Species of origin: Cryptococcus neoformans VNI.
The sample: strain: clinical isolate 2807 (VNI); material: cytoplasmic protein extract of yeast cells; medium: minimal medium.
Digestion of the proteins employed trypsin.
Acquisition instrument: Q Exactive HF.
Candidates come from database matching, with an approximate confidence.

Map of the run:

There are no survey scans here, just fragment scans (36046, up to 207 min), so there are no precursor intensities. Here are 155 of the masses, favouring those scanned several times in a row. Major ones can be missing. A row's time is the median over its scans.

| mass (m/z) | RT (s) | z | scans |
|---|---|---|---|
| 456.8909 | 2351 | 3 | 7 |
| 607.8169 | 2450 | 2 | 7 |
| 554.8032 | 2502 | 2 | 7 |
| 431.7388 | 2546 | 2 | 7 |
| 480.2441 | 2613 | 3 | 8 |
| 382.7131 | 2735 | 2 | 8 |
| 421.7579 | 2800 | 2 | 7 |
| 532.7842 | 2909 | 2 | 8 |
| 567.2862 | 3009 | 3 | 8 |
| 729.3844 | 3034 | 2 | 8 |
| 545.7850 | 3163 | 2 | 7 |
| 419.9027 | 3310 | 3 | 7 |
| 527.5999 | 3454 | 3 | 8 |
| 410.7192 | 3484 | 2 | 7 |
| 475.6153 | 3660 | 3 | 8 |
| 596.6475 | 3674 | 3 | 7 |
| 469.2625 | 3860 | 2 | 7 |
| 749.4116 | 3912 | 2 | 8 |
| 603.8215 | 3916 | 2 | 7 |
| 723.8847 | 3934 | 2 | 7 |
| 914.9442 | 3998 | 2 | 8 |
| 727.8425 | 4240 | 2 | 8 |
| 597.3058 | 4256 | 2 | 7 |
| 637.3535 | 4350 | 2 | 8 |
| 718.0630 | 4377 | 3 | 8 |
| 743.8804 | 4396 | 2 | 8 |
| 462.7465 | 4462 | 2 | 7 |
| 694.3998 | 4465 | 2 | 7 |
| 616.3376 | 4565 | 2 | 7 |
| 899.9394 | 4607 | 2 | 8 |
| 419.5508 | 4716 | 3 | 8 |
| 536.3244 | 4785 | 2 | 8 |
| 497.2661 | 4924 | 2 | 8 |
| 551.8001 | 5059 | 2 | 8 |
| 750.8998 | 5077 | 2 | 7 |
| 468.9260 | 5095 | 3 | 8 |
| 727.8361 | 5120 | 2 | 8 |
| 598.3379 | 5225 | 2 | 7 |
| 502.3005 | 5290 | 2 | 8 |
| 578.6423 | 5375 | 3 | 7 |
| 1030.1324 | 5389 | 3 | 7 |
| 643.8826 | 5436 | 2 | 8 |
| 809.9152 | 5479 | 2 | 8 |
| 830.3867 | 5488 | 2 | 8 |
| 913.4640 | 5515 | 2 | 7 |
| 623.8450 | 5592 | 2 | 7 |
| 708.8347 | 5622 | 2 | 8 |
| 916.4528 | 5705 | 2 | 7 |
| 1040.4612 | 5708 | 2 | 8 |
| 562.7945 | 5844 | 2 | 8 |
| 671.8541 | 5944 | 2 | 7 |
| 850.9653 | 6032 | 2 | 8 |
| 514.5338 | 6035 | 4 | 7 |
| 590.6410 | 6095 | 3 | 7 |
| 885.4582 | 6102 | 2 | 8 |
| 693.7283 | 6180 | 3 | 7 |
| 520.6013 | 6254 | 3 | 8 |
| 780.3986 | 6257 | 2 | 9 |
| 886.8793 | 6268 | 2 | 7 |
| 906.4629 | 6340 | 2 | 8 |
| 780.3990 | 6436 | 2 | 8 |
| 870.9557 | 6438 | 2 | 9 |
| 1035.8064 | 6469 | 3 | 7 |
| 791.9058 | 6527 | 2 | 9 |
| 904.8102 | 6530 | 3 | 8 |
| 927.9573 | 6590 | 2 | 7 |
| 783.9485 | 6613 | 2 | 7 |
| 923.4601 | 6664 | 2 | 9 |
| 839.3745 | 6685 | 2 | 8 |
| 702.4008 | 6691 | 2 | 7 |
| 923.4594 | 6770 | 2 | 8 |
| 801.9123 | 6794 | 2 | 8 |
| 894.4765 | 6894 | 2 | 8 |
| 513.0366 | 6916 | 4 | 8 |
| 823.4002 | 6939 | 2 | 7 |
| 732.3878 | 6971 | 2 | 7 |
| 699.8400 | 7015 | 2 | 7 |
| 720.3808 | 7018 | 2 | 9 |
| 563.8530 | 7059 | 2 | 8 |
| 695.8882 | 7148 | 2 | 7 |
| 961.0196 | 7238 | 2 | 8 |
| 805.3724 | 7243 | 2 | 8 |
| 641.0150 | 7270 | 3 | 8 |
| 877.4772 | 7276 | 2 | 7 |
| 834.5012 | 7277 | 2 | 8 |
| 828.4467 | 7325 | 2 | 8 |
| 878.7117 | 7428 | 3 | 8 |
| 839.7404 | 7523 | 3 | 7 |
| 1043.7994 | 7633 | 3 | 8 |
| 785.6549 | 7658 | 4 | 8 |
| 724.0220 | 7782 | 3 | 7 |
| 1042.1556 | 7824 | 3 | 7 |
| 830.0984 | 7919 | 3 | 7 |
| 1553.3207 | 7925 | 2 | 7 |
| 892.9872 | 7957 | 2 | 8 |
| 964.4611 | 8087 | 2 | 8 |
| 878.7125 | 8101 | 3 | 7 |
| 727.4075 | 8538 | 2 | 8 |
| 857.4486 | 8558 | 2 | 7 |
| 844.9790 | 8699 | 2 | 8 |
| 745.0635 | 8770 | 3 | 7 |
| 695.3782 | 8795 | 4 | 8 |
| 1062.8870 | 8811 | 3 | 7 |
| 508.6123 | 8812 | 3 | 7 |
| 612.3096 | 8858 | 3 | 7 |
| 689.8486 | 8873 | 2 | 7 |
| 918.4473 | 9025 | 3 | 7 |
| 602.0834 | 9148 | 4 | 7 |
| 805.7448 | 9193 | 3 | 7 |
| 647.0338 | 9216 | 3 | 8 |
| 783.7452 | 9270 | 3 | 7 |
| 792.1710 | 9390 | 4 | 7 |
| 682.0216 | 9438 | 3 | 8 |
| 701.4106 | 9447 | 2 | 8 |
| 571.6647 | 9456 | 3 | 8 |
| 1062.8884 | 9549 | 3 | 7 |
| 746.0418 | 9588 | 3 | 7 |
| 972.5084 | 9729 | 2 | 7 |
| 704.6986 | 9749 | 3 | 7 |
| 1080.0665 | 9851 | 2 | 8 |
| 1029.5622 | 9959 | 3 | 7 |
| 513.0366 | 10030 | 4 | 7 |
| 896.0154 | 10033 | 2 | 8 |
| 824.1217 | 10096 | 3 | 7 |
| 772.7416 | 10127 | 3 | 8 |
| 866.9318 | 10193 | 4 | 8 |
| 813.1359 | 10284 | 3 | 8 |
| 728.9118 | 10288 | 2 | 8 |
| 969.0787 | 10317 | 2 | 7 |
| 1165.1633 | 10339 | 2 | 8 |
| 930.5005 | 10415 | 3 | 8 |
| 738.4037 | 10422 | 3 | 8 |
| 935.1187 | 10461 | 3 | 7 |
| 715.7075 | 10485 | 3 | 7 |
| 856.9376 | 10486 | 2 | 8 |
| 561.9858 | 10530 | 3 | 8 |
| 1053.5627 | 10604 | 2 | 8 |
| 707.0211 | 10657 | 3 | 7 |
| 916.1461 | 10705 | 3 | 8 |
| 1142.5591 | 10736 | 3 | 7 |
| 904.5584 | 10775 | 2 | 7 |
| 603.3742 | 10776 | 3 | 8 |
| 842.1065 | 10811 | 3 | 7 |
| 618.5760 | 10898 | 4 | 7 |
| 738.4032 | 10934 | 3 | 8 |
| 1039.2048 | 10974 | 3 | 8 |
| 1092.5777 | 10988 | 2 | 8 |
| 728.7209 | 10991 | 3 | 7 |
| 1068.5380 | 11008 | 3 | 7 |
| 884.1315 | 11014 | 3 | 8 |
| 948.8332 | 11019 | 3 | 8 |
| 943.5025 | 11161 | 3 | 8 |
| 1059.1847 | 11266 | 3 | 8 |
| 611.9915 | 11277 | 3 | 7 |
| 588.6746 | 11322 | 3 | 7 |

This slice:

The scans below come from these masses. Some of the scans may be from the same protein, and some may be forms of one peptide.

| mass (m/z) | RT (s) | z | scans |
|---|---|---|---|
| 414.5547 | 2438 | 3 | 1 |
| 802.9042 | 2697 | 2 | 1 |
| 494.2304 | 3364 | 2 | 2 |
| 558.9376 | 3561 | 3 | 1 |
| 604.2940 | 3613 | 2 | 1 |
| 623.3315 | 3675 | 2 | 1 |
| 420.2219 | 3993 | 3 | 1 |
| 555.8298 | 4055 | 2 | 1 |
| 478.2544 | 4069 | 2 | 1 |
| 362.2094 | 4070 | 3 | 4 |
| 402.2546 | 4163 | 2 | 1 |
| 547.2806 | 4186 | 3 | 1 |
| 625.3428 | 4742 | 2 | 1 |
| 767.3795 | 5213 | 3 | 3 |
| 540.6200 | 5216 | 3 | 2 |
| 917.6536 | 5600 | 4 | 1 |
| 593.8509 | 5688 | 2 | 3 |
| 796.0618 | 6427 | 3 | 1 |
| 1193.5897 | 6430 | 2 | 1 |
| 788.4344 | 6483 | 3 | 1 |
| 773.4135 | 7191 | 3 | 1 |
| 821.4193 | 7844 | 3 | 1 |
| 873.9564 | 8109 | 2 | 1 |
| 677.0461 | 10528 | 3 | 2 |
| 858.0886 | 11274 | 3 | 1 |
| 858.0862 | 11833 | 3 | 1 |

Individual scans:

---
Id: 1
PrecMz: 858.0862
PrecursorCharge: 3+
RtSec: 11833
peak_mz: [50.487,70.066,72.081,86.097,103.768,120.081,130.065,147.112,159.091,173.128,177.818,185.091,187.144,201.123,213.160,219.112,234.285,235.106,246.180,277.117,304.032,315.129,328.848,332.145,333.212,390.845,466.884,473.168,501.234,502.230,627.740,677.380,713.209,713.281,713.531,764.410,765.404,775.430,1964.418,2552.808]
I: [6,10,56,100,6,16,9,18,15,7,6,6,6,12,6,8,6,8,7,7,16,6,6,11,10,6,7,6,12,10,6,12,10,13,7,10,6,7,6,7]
Peak annotations: 86.097 -> immonium L/I, 72.081 -> immonium V, 147.112 -> y1, 120.081 -> immonium F, 159.091 -> immonium W, 677.380 -> y7, 201.123 -> internal SL, 333.212 -> y3, 764.410 -> y8, 502.230 -> internal WTVD, 235.106 -> a2, 246.180 -> y2, 173.128 -> internal SL-28, 315.129 -> internal GEQ
Candidate sequences:
- DFGEQSGTSLTWTVDIASGTSVSVK [60%]
- anything else [40%]

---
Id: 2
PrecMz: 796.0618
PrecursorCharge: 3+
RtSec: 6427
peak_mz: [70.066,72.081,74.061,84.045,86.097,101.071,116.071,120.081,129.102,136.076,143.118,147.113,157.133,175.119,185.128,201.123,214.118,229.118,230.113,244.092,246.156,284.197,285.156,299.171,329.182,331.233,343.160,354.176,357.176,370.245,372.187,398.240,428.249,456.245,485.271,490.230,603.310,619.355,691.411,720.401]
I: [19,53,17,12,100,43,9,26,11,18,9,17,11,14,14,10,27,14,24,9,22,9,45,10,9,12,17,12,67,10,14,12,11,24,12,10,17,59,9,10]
Peak annotations: 86.097 -> immonium L/I, 357.176 -> b3, 619.355 -> y5, 72.081 -> immonium V, 101.071 -> immonium Q, 214.118 -> internal NV, 120.081 -> immonium F, 456.245 -> b4, 230.113 -> internal TQ, 246.156 -> y2, 70.066 -> immonium P, 136.076 -> immonium Y, 603.310 -> b5, 74.061 -> immonium T, 343.160 -> internal DQV, 175.119 -> y1, 229.118 -> b2, 372.187 -> internal GNVT, 185.128 -> internal LA, 84.045 -> immonium Q-17, 428.249 -> a4, 157.133 -> internal LA-28, 201.123 -> a2, 720.401 -> y6, 490.230 -> internal DQVF, 329.182 -> a3, 244.092 -> internal DQ
Candidate sequences:
- IDQVFFGNVTQTDNSTPYLAR [90%]

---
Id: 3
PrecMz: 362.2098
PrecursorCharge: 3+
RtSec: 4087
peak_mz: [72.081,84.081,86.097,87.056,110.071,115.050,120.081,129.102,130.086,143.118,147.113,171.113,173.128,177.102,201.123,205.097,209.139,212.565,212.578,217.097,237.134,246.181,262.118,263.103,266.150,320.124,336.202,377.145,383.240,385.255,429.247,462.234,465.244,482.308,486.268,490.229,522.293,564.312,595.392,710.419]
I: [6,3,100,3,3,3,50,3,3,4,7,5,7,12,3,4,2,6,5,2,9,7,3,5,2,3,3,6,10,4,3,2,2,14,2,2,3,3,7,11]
Peak annotations: 86.097 -> immonium L/I, 482.308 -> y4, 710.419 -> y6, 595.392 -> y5, 72.081 -> immonium V, 385.255 -> y3, 84.081 -> immonium K-17, 490.229 -> b4
Candidate sequences:
- M[+15.9949]VKDIPIPR [90%]

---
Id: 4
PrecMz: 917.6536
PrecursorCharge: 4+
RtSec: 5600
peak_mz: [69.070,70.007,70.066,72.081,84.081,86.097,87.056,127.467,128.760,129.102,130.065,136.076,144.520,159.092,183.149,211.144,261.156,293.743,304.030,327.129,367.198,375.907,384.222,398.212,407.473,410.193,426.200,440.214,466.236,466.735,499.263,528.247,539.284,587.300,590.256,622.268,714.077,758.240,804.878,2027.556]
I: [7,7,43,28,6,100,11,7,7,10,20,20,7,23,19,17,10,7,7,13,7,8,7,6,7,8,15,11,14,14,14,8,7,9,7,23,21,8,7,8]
Peak annotations: 86.097 -> immonium L/I, 70.066 -> immonium P, 72.081 -> immonium V, 622.268 -> y9^2+, 159.092 -> immonium W, 136.076 -> immonium Y, 183.149 -> a2, 211.144 -> b2, 426.200 -> internal PNDV, 499.263 -> y4, 466.735 -> b9^2+ 13C, 466.236 -> b9^2+, 327.129 -> internal PND, 440.214 -> b4, 87.056 -> immonium N, 129.102 -> y1-18, 261.156 -> y2, 539.284 -> b5, 84.081 -> immonium K-17, 398.212 -> y3
Candidate sequences:
- IPNDVPHGTPTGDWTGVNYSNSDPDC[+57.0215]WWTHNK [90%]

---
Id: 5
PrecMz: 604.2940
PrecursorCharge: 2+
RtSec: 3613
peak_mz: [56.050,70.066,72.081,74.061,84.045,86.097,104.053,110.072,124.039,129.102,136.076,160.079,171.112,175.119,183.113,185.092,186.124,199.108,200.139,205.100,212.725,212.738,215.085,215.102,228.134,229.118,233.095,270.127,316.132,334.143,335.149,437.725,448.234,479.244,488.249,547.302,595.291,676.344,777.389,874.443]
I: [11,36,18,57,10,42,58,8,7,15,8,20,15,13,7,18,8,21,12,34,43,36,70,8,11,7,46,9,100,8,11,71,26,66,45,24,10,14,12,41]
Peak annotations: 316.132 -> b3-18, 437.725 -> y7^2+, 215.085 -> b2-18, 479.244 -> y8-18^2+, 104.053 -> immonium M, 74.061 -> immonium T, 233.095 -> b2, 488.249 -> y8^2+, 86.097 -> immonium L/I, 874.443 -> y7, 70.066 -> immonium P, 205.100 -> a2, 448.234 -> y3, 547.302 -> y4, 199.108 -> internal TP, 72.081 -> immonium V, 171.112 -> internal TP-28, 676.344 -> y5, 175.119 -> y1, 777.389 -> y6, 335.149 -> y2, 595.291 -> precursor-18^2+, 84.045 -> immonium E-18, 334.143 -> b3, 229.118 -> internal EV
Candidate sequences:
- MTTPTEVLC[+57.0215]R [99%]

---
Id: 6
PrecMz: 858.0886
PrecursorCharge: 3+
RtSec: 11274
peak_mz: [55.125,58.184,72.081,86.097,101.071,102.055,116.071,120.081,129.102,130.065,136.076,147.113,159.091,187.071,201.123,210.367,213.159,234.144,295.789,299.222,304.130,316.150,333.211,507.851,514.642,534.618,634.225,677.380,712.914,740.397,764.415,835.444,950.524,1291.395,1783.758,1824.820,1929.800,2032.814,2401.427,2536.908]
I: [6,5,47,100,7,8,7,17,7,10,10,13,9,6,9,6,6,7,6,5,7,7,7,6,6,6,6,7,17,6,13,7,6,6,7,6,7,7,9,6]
Peak annotations: 86.097 -> immonium L/I, 72.081 -> immonium V, 120.081 -> immonium F, 764.415 -> y8, 147.113 -> y1, 159.091 -> immonium W, 201.123 -> internal SL, 102.055 -> immonium E, 316.150 -> internal TVD, 835.444 -> y9, 101.071 -> immonium Q, 129.102 -> y1-18, 333.211 -> y3, 677.380 -> y7, 187.071 -> internal GE
Candidate sequences:
- DFGEQSGTSLTWTVDIASGTSVSVK [60%]
- anything else [40%]

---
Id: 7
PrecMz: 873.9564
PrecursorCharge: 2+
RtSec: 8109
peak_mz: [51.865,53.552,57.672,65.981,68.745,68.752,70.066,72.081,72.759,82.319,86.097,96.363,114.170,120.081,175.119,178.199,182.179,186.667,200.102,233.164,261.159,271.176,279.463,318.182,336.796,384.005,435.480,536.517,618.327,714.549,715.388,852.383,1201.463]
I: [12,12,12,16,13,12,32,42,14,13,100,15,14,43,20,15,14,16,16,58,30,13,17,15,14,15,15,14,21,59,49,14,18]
Peak annotations: 86.097 -> immonium L/I, 233.164 -> a2, 715.388 -> y6, 120.081 -> immonium F, 72.081 -> immonium V, 70.066 -> immonium P, 261.159 -> b2, 618.327 -> b6, 175.119 -> y1, 200.102 -> internal QA, 318.182 -> b3
Candidate sequences:
- FIGSNVLDWPLQAMR [45%]
- anything else [55%]

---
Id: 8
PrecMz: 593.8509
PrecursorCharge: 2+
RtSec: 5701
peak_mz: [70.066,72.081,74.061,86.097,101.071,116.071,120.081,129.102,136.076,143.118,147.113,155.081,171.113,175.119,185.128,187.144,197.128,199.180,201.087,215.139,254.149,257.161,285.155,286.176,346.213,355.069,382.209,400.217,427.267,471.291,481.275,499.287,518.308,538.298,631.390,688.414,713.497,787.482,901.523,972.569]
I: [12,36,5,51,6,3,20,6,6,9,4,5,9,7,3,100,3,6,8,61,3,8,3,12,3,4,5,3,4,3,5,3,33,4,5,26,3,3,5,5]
Peak annotations: 187.144 -> a2, 215.139 -> b2, 86.097 -> immonium L/I, 72.081 -> immonium V, 518.308 -> y4, 688.414 -> y6, 120.081 -> immonium F, 286.176 -> b3, 70.066 -> immonium P, 171.113 -> internal GI, 143.118 -> internal GI-28, 257.161 -> y2-17, 175.119 -> y1, 382.209 -> b5-18, 74.061 -> a1, 481.275 -> b6-18, 901.523 -> y9, 631.390 -> y5, 972.569 -> y10, 538.298 -> b7-18, 499.287 -> b6, 285.155 -> internal AGGV, 787.482 -> y7, 471.291 -> a6, 197.128 -> b2-18, 185.128 -> internal LA, 400.217 -> b5
Candidate sequences:
- TLAGGVGIPFVR [99%]

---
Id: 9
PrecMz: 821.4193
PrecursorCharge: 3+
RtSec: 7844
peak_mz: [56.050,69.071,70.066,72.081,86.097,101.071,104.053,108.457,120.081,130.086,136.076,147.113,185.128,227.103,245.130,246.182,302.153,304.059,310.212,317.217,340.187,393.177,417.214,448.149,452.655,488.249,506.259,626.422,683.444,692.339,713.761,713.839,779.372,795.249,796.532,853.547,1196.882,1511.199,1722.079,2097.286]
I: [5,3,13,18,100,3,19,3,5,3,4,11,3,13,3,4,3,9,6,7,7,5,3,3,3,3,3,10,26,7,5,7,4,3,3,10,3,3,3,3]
Peak annotations: 86.097 -> immonium L/I, 683.444 -> y7, 104.053 -> immonium M, 72.081 -> immonium V, 70.066 -> immonium P, 227.103 -> internal EP, 147.113 -> y1, 626.422 -> y6, 853.547 -> y9, 317.217 -> y3, 692.339 -> b6, 340.187 -> internal PEI, 310.212 -> internal PVI, 393.177 -> internal ASYA, 779.372 -> b7, 136.076 -> immonium Y, 246.182 -> y2, 506.259 -> b5, 488.249 -> b5-18, 448.149 -> internal SAC[+57.0215]E, 417.214 -> b4-18, 130.086 -> y1-17, 302.153 -> internal IMG, 245.130 -> internal IM, 796.532 -> y8, 185.128 -> b2
Candidate sequences:
- IASYAWSAC[+57.0215]EPEIMGIGPVIAVK [99%]

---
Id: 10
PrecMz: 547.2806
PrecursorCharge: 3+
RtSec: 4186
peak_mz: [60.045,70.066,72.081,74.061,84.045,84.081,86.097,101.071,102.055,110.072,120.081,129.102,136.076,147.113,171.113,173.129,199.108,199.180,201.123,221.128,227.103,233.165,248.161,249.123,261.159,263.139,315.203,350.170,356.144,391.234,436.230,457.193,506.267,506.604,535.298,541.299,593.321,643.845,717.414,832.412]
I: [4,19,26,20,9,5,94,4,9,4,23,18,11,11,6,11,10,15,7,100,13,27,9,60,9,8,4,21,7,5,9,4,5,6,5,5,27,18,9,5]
Peak annotations: none made
Candidate sequences: no reliable match

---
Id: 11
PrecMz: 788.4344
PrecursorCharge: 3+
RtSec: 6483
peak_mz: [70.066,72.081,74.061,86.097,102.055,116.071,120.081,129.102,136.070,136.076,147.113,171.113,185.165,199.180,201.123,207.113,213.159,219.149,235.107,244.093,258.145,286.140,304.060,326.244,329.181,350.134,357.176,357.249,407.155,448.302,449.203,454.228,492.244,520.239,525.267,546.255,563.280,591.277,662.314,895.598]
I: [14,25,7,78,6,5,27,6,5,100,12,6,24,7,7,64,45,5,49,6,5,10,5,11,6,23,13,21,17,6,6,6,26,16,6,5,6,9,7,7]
Peak annotations: 136.076 -> immonium Y, 86.097 -> immonium L/I, 207.113 -> a2, 235.107 -> b2, 120.081 -> immonium F, 492.244 -> a5, 72.081 -> immonium V, 350.134 -> b3, 357.249 -> y3, 407.155 -> b4, 520.239 -> b5, 70.066 -> immonium P, 357.176 -> internal ADGL, 147.113 -> y1, 286.140 -> internal DGL, 591.277 -> b6, 201.123 -> internal VT, 662.314 -> b7, 895.598 -> y8, 74.061 -> y1^2+, 448.302 -> y8^2+, 102.055 -> immonium E, 129.102 -> y1-18, 244.093 -> internal ADG, 563.280 -> a6, 171.113 -> internal GL
Candidate sequences:
- YADGLAAGAFTSELTPVTLKPIK [90%]

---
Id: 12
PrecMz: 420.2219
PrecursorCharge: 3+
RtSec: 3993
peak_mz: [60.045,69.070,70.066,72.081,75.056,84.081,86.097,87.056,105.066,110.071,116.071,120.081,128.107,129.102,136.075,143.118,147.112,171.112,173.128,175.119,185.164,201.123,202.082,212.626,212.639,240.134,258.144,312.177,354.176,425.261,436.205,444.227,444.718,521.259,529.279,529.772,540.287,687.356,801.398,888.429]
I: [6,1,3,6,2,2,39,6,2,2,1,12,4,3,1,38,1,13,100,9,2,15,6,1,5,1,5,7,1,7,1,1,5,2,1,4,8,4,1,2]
Peak annotations: 72.081 -> immonium V, 87.056 -> immonium N, 258.144 -> b2, 687.356 -> y6, 70.066 -> immonium P, 129.102 -> y1-18, 84.081 -> immonium K-17, 147.112 -> y1, 444.227 -> y8^2+, 240.134 -> b2-18, 354.176 -> b3-18
Candidate sequences:
- KENTVEAGPWK [30%]
- anything else [70%]

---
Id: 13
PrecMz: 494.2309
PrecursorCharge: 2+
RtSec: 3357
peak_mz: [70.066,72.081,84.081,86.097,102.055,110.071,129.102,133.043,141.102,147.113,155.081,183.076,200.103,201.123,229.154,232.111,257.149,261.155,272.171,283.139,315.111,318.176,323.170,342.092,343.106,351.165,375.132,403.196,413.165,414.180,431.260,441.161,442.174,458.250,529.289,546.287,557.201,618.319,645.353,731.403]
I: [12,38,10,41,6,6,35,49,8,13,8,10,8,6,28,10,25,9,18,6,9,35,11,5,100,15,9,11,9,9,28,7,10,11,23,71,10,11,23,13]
Peak annotations: 72.081 -> immonium V, 529.289 -> y4, 272.171 -> y2, 70.066 -> immonium P, 458.250 -> y3, 441.161 -> b4-18, 102.055 -> a1, 342.092 -> b3-18
Candidate sequences:
- EDDVAWPR [90%]

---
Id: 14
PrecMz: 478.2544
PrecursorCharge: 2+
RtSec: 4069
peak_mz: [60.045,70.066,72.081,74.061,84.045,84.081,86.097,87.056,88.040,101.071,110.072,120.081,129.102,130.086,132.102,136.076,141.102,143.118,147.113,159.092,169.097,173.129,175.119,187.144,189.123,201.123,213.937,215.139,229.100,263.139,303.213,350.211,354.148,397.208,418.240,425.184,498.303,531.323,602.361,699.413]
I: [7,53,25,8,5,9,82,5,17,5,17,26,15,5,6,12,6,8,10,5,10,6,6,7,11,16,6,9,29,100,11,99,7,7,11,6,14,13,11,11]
Peak annotations: none made
Candidate sequences: not identified

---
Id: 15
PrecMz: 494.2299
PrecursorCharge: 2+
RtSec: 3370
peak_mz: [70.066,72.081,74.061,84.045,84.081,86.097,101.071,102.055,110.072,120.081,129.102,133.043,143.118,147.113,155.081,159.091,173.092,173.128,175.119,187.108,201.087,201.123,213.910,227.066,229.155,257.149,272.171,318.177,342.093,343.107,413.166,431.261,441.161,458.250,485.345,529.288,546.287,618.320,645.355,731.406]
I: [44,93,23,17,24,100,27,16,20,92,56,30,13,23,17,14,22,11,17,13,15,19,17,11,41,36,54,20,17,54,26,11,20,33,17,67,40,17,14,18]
The same precursor as scan 13 and at about the same time. Recurring here: that scan's y2, y3 and y4.
Peak annotations: 72.081 -> immonium V, 529.288 -> y4, 272.171 -> y2, 70.066 -> immonium P, 458.250 -> y3, 441.161 -> b4-18, 84.045 -> immonium E-18, 342.093 -> b3-18, 175.119 -> y1, 102.055 -> a1, 159.091 -> immonium W, 227.066 -> b2-18
Candidate sequences:
- EDDVAWPR [99%]

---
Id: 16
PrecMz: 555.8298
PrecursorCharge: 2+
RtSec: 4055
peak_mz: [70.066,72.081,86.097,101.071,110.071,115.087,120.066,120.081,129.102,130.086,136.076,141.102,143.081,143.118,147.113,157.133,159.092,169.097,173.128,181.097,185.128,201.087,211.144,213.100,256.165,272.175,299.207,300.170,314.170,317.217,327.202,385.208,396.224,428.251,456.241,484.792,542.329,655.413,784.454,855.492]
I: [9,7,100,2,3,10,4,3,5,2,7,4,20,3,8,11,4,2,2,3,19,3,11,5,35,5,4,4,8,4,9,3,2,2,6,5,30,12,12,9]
Peak annotations: 86.097 -> immonium L/I, 256.165 -> b3, 542.329 -> y5, 143.081 -> b2, 185.128 -> internal AL, 655.413 -> y6, 784.454 -> y7, 157.133 -> internal AL-28, 211.144 -> internal LP, 115.087 -> a2, 70.066 -> immonium P, 327.202 -> b4, 855.492 -> y8, 147.113 -> y1, 314.170 -> internal LAE, 456.241 -> b5, 484.792 -> y9^2+, 129.102 -> y1-18, 299.207 -> y3-18, 317.217 -> y3, 201.087 -> internal AE, 385.208 -> internal ALAE, 396.224 -> internal LPQG, 130.086 -> y1-17, 101.071 -> immonium Q, 428.251 -> y8^2+
Candidate sequences:
- AALAELPQGIK [99%]

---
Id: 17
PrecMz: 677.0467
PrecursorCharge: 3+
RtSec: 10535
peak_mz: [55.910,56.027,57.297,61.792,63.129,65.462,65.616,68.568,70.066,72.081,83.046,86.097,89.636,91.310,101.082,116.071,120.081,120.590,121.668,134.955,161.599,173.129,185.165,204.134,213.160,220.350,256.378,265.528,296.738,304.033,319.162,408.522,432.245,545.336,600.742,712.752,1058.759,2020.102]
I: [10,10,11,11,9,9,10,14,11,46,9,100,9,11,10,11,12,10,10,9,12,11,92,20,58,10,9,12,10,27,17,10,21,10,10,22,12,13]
Peak annotations: none made
Candidate sequences: unidentified

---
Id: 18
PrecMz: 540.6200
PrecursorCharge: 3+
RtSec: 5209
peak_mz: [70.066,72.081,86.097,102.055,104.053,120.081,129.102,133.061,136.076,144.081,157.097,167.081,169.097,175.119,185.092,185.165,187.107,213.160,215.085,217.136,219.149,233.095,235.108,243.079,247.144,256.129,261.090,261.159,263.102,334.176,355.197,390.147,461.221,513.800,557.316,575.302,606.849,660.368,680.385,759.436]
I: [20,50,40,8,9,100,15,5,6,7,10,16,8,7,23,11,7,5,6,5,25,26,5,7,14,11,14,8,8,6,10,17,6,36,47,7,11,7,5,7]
Peak annotations: 120.081 -> immonium F, 72.081 -> immonium V, 557.316 -> y10^2+, 86.097 -> immonium L/I, 513.800 -> y9^2+, 233.095 -> a2, 219.149 -> internal FV-28, 185.092 -> internal SP, 70.066 -> immonium P, 390.147 -> b3-18, 167.081 -> internal SP-18, 261.090 -> b2, 247.144 -> internal FV, 606.849 -> y11^2+, 256.129 -> internal SPA, 157.097 -> internal SP-28, 355.197 -> internal VSPA, 104.053 -> immonium M, 102.055 -> a1, 169.097 -> internal PA, 175.119 -> y1, 759.436 -> y6, 660.368 -> y5, 187.107 -> internal VS, 243.079 -> b2-18, 334.176 -> internal FVS, 680.385 -> y12^2+
Candidate sequences:
- EMFVSPAVVDELKR [99%]

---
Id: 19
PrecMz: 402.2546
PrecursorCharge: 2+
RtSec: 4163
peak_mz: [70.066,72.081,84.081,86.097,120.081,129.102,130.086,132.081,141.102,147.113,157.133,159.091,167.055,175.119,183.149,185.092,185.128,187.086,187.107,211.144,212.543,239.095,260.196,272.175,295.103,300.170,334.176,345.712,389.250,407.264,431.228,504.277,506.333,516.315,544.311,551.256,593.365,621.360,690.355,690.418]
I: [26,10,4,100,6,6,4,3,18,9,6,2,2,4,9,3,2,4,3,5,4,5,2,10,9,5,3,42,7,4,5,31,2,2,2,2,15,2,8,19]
Peak annotations: 86.097 -> immonium L/I, 345.712 -> y6^2+, 70.066 -> immonium P, 690.418 -> y6, 593.365 -> y5, 72.081 -> immonium V, 183.149 -> a2, 147.113 -> y1, 129.102 -> y1-18, 120.081 -> immonium F, 211.144 -> b2, 431.228 -> internal PSVF, 84.081 -> immonium K-17, 130.086 -> y1-17, 407.264 -> y3, 187.107 -> internal SV, 185.092 -> internal PS, 334.176 -> internal SVF, 506.333 -> y4, 516.315 -> a5, 260.196 -> y2, 544.311 -> b5
Candidate sequences:
- LPSVFIK [99%]

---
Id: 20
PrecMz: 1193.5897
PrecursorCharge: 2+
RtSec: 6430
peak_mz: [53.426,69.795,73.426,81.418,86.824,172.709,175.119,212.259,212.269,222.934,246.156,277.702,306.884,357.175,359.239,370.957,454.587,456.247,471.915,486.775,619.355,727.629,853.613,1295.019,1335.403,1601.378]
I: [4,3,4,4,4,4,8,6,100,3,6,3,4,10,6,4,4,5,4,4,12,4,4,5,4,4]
Same neutral mass as scan 2, at another charge and at about the same time. Recurring here: scan 2's b3, b4, y1, y2 and y5.
Peak annotations: 619.355 -> y5, 357.175 -> b3, 175.119 -> y1, 359.239 -> y3, 246.156 -> y2, 456.247 -> b4
Candidate sequences:
- IDQVFFGNVTQTDNSTPYLAR [90%]

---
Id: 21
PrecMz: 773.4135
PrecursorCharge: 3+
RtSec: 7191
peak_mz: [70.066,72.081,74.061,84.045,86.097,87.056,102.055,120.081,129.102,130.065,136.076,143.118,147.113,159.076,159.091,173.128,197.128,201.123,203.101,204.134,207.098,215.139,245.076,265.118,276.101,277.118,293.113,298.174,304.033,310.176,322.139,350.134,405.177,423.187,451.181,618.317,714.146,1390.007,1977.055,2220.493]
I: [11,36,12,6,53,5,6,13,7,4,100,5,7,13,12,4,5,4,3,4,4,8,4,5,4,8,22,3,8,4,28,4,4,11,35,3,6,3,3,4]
Peak annotations: none made
Candidate sequences: unknown

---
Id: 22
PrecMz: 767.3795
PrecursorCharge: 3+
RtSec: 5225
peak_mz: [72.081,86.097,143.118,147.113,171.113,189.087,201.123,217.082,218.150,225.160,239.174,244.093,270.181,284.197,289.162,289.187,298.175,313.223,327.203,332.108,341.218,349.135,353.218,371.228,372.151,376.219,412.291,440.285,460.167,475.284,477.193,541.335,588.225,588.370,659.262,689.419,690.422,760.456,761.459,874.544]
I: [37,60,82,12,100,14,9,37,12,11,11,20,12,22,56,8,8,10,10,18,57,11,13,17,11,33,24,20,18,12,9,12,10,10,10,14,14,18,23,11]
Peak annotations: 171.113 -> b2, 143.118 -> a2, 86.097 -> immonium L/I, 341.218 -> b4, 289.162 -> y2, 72.081 -> immonium V, 412.291 -> a5, 284.197 -> b3, 440.285 -> b5, 371.228 -> internal LGVT, 541.335 -> b6, 270.181 -> internal VLG, 313.223 -> a4, 201.123 -> internal VT, 298.175 -> internal VTP
Candidate sequences:
- AVLGVTPQC[+57.0215]WRPPYGDVDNR [90%]
Looks chimeric with: SEDQQALATLVSAAK/2 at m/z 766.40, with 147.113 -> y1, 217.082 -> b2, 218.150 -> y2, 289.187 -> y3, 332.108 -> b3, 376.219 -> y4, 460.167 -> b4, 475.284 -> y5, 588.225 -> b5, 588.370 -> y6, 659.262 -> b6, 689.419 -> y7, 760.456 -> y8

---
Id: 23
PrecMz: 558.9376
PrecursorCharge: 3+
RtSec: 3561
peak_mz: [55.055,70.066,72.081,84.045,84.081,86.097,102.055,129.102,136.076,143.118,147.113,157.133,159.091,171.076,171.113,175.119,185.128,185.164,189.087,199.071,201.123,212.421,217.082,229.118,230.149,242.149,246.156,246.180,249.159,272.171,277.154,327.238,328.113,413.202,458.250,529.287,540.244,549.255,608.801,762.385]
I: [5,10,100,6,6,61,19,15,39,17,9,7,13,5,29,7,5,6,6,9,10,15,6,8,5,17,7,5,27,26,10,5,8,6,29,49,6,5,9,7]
Against scan 13, the neutral mass is about 687.34 Da heavier. The peaks in common include scan 13's y2, y3 and y4.
Peak annotations: 72.081 -> immonium V, 86.097 -> immonium L/I, 529.287 -> y4, 458.250 -> y3, 171.113 -> internal VA, 272.171 -> y2, 102.055 -> a1, 143.118 -> internal VA-28, 159.091 -> immonium W, 70.066 -> immonium P, 199.071 -> b2-18, 608.801 -> y10^2+, 328.113 -> b3-18, 175.119 -> y1, 84.045 -> immonium E-18, 84.081 -> immonium K-17, 189.087 -> a2, 217.082 -> b2, 230.149 -> internal TK
Candidate sequences:
- ESEITKEDDVAWPR [90%]

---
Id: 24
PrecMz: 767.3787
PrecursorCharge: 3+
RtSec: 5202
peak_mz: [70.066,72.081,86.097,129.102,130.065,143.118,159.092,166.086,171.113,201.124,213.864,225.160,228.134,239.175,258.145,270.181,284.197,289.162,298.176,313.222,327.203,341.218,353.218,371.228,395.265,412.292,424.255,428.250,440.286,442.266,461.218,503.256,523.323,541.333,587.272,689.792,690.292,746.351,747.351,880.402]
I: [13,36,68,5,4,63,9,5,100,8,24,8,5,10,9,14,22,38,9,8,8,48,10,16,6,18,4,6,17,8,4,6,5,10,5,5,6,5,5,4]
The same precursor as scan 22 and at about the same time. Recurring here: that scan's b2, b3, b4, b5, b6 and y2.
Peak annotations: 171.113 -> b2, 86.097 -> immonium L/I, 143.118 -> a2, 341.218 -> b4, 289.162 -> y2, 72.081 -> immonium V, 284.197 -> b3, 412.292 -> a5, 440.286 -> b5, 371.228 -> internal LGVT, 270.181 -> internal VLG, 70.066 -> immonium P, 541.333 -> b6, 159.092 -> immonium W, 258.145 -> internal GVT, 298.176 -> internal VTP, 313.222 -> a4, 201.124 -> internal VT, 503.256 -> y4, 523.323 -> b6-18, 880.402 -> y14^2+
Candidate sequences:
- AVLGVTPQC[+57.0215]WRPPYGDVDNR [90%]

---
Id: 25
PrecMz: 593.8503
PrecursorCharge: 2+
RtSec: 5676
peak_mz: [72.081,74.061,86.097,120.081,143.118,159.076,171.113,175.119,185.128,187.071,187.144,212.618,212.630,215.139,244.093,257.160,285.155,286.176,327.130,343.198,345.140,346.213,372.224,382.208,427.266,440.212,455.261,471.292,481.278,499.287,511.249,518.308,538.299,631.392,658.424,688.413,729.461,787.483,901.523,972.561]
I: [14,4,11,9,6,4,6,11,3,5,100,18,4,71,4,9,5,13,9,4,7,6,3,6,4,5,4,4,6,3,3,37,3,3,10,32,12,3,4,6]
Same precursor as scan 8 and at about the same time. The peaks in common include that scan's b6, y1, y4, y5, y6, y7, y9 and y10.
Peak annotations: 187.144 -> a2, 215.139 -> b2, 518.308 -> y4, 688.413 -> y6, 72.081 -> immonium V, 286.176 -> b3, 175.119 -> y1, 86.097 -> immonium L/I, 257.160 -> y2-17, 120.081 -> immonium F, 481.278 -> b6-18, 972.561 -> y10, 143.118 -> internal GI-28, 171.113 -> internal GI, 382.208 -> b5-18, 285.155 -> internal AGGV, 471.292 -> a6, 901.523 -> y9, 74.061 -> a1, 343.198 -> b4, 499.287 -> b6, 538.299 -> b7-18, 631.392 -> y5, 787.483 -> y7, 185.128 -> internal LA
Candidate sequences:
- TLAGGVGIPFVR [99%]

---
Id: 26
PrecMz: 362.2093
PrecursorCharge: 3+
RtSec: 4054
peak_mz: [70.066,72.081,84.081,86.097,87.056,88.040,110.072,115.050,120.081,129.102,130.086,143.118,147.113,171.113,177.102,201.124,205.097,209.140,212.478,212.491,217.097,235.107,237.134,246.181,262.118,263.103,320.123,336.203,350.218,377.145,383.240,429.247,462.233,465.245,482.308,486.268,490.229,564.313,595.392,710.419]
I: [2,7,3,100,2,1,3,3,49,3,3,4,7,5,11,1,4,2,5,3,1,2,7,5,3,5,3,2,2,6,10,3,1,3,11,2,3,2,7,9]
Peak annotations: 86.097 -> immonium L/I, 482.308 -> y4, 710.419 -> y6, 595.392 -> y5, 72.081 -> immonium V, 84.081 -> immonium K-17, 490.229 -> b4, 70.066 -> immonium P, 88.040 -> immonium D
Candidate sequences:
- M[+15.9949]VKDIPIPR [30%]
- anything else [70%]

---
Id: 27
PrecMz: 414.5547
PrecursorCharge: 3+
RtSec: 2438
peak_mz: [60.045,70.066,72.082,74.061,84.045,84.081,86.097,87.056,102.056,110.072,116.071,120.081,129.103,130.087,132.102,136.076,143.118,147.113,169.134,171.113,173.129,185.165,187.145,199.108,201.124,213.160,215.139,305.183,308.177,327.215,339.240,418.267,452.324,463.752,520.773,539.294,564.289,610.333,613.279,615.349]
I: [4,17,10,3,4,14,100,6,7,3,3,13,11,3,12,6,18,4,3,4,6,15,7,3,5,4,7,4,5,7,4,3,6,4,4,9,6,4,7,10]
Peak annotations: none made
Candidate sequences: unidentified

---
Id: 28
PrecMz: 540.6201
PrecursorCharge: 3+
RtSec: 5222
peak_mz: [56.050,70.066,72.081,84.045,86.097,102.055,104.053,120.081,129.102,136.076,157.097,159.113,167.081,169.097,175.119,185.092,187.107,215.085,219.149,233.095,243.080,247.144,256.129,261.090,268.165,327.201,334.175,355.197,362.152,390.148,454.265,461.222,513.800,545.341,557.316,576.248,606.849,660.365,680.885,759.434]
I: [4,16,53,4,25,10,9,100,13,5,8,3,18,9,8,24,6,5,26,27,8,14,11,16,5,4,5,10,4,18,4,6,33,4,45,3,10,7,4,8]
The same precursor as scan 18 and at about the same time. Shared peaks include scan 18's b2, y1, y5, y6, y9^2+, y10^2+ and y11^2+.
Peak annotations: 120.081 -> immonium F, 72.081 -> immonium V, 557.316 -> y10^2+, 513.800 -> y9^2+, 233.095 -> a2, 219.149 -> internal FV-28, 86.097 -> immonium L/I, 185.092 -> internal SP, 390.148 -> b3-18, 167.081 -> internal SP-18, 70.066 -> immonium P, 261.090 -> b2, 247.144 -> internal FV, 256.129 -> internal SPA, 606.849 -> y11^2+, 102.055 -> a1, 355.197 -> internal VSPA, 169.097 -> internal PA, 104.053 -> immonium M, 157.097 -> internal SP-28, 175.119 -> y1, 243.080 -> b2-18, 759.434 -> y6, 660.365 -> y5, 187.107 -> internal VS, 334.175 -> internal FVS, 268.165 -> internal PAV, 545.341 -> y4, 84.045 -> immonium E-18, 159.113 -> internal VS-28, 576.248 -> b5-18
Candidate sequences:
- EMFVSPAVVDELKR [99%]

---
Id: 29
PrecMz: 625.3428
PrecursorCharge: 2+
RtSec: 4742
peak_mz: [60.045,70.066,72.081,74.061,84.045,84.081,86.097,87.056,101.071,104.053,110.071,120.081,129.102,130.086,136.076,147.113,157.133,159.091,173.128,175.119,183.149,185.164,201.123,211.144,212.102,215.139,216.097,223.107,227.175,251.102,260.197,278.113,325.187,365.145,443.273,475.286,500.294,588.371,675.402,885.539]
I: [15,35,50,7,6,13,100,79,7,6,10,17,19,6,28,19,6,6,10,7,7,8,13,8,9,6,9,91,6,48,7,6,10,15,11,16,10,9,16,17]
Peak annotations: 86.097 -> immonium L/I, 223.107 -> a2, 87.056 -> immonium N, 251.102 -> b2, 70.066 -> immonium P, 136.076 -> immonium Y, 129.102 -> y1-18, 147.113 -> y1, 885.539 -> y8, 675.402 -> y6, 475.286 -> y4, 365.145 -> b3, 60.045 -> a1, 84.081 -> immonium K-17, 201.123 -> internal LS, 443.273 -> y8^2+, 325.187 -> internal NPL, 500.294 -> y9^2+, 173.128 -> internal LS-28, 216.097 -> internal SQ, 212.102 -> internal NP, 588.371 -> y5, 211.144 -> internal PL, 183.149 -> internal PL-28, 101.071 -> immonium Q, 260.197 -> y2, 84.045 -> immonium Q-17, 278.113 -> internal YN, 130.086 -> y1-17
Candidate sequences:
- SYNPLSISQLK [99%]

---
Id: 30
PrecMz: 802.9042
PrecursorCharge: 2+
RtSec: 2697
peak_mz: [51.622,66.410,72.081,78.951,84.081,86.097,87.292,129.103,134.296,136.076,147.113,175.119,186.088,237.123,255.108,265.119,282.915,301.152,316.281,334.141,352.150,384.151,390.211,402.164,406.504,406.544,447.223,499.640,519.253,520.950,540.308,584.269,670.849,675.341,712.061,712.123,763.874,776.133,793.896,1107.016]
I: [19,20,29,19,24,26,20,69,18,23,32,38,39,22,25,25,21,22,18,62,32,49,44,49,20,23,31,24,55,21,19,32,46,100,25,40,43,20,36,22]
Peak annotations: 675.341 -> y6, 334.141 -> b3-18, 519.253 -> y4, 670.849 -> y12^2+, 390.211 -> y3, 175.119 -> y1, 793.896 -> precursor-18^2+, 352.150 -> b3, 447.223 -> b4-18, 72.081 -> immonium V, 86.097 -> immonium L/I, 265.119 -> b2, 136.076 -> immonium Y, 237.123 -> a2
Candidate sequences:
- YTSINTHLGVEQSR [90%]

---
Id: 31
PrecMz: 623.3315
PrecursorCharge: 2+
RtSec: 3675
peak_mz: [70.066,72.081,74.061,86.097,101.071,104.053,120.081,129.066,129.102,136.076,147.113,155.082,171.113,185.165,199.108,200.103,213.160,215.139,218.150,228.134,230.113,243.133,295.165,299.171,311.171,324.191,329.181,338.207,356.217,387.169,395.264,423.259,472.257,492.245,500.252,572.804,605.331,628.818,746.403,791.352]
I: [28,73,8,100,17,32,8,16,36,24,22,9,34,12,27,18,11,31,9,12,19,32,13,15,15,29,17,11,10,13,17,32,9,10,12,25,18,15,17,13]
Peak annotations: 86.097 -> immonium L/I, 129.102 -> y1-18, 171.113 -> a2, 104.053 -> immonium M, 70.066 -> immonium P, 199.108 -> b2, 572.804 -> y11^2+, 147.113 -> y1, 746.403 -> y7, 299.171 -> internal NLA, 387.169 -> b4, 500.252 -> b5, 218.150 -> y2, 472.257 -> a5, 74.061 -> a1
Candidate sequences:
- TPMGITAENLAK [99%]

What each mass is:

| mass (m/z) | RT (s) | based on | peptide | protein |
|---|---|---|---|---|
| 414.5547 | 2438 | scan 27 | no label | - |
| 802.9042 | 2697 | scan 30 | YTSINTHLGVEQSR | non-specific serine/threonine protein kinase (J9VN06) |
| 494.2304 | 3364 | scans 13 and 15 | EDDVAWPR | Protein mago nashi (J9VLM2) |
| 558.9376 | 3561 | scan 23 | ESEITKEDDVAWPR | Protein mago nashi (J9VLM2) |
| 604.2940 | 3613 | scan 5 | MTTPTEVLC[+57.0215]R | non-specific serine/threonine protein kinase (J9VN06) |
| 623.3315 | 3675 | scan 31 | TPMGITAENLAK | Acetyl-CoA acyltransferase 2 (J9VLS8) |
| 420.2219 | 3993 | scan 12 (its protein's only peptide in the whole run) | KENTVEAGPWK (only a guess) | BUB protein kinase (J9VSQ2), if the peptide is right (rests on one peptide) |
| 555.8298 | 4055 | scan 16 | AALAELPQGIK | Acetyl-CoA acyltransferase 2 (J9VLS8) |
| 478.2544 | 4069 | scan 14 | no label | - |
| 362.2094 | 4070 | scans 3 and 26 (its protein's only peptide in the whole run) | M[+15.9949]VKDIPIPR | Uncharacterized protein (J9VVH9) (rests on one peptide) |
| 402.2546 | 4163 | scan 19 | LPSVFIK | Acetyl-CoA acyltransferase 2 (J9VLS8) |
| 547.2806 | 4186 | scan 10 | no label | - |
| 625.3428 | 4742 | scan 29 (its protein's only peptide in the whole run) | SYNPLSISQLK | Peptide hydrolase (J9W229) (rests on one peptide) |
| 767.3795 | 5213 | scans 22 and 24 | AVLGVTPQC[+57.0215]WRPPYGDVDNR | CDA2 |
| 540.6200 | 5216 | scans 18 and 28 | EMFVSPAVVDELKR | Protein mago nashi (J9VLM2) |
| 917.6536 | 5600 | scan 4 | IPNDVPHGTPTGDWTGVNYSNSDPDC[+57.0215]WWTHNK | CDA2 |
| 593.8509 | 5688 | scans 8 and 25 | TLAGGVGIPFVR | non-specific serine/threonine protein kinase (J9VN06) |
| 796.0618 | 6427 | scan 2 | IDQVFFGNVTQTDNSTPYLAR | Acetyl-CoA acyltransferase 2 (J9VLS8) |
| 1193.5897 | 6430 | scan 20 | IDQVFFGNVTQTDNSTPYLAR | Acetyl-CoA acyltransferase 2 (J9VLS8) |
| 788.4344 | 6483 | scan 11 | YADGLAAGAFTSELTPVTLKPIK | Acetyl-CoA acyltransferase 2 (J9VLS8) |
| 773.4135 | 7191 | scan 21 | no label | - |
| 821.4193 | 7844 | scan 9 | IASYAWSAC[+57.0215]EPEIMGIGPVIAVK | Acetyl-CoA acyltransferase 2 (J9VLS8) |
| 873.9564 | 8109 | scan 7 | FIGSNVLDWPLQAMR (only a guess) | CDA2, if the peptide is right |
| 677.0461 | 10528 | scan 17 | no label | - |
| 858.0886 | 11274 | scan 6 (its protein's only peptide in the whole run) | DFGEQSGTSLTWTVDIASGTSVSVK (uncertain) | Cell wall protein (J9VIJ9), if the peptide is right (rests on one peptide) |
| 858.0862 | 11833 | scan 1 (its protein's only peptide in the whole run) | DFGEQSGTSLTWTVDIASGTSVSVK (uncertain) | Cell wall protein (J9VIJ9), if the peptide is right (rests on one peptide) |

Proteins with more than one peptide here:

- Scans 2, 9, 11, 16, 19, 20 and 31: 6 peptides of Acetyl-CoA acyltransferase 2 (CNAG_00524, J9VLS8). These scans cover residues 49-80, 172-183, 203-225, 249-255 and 294-316 of its 411 residues.
- Scans 4, 22 and 24: 2 peptides of Chitin deacetylase 2 (CDA2, J9VND2). These scans cover residues 105-136 and 242-261 of its 455 residues. Scan 7 may belong here too.
- Scans 5, 8, 25 and 30: 3 peptides of non-specific serine/threonine protein kinase (CNAG_07427, J9VN06). These scans cover residues 61-72, 182-195 and 236-245 of its 331 residues.
- Scans 13, 15, 18, 23 and 28: 3 peptides of Protein mago nashi (CNAG_00994, J9VLM2). These scans cover residues 54-67 and 71-84 of its 153 residues.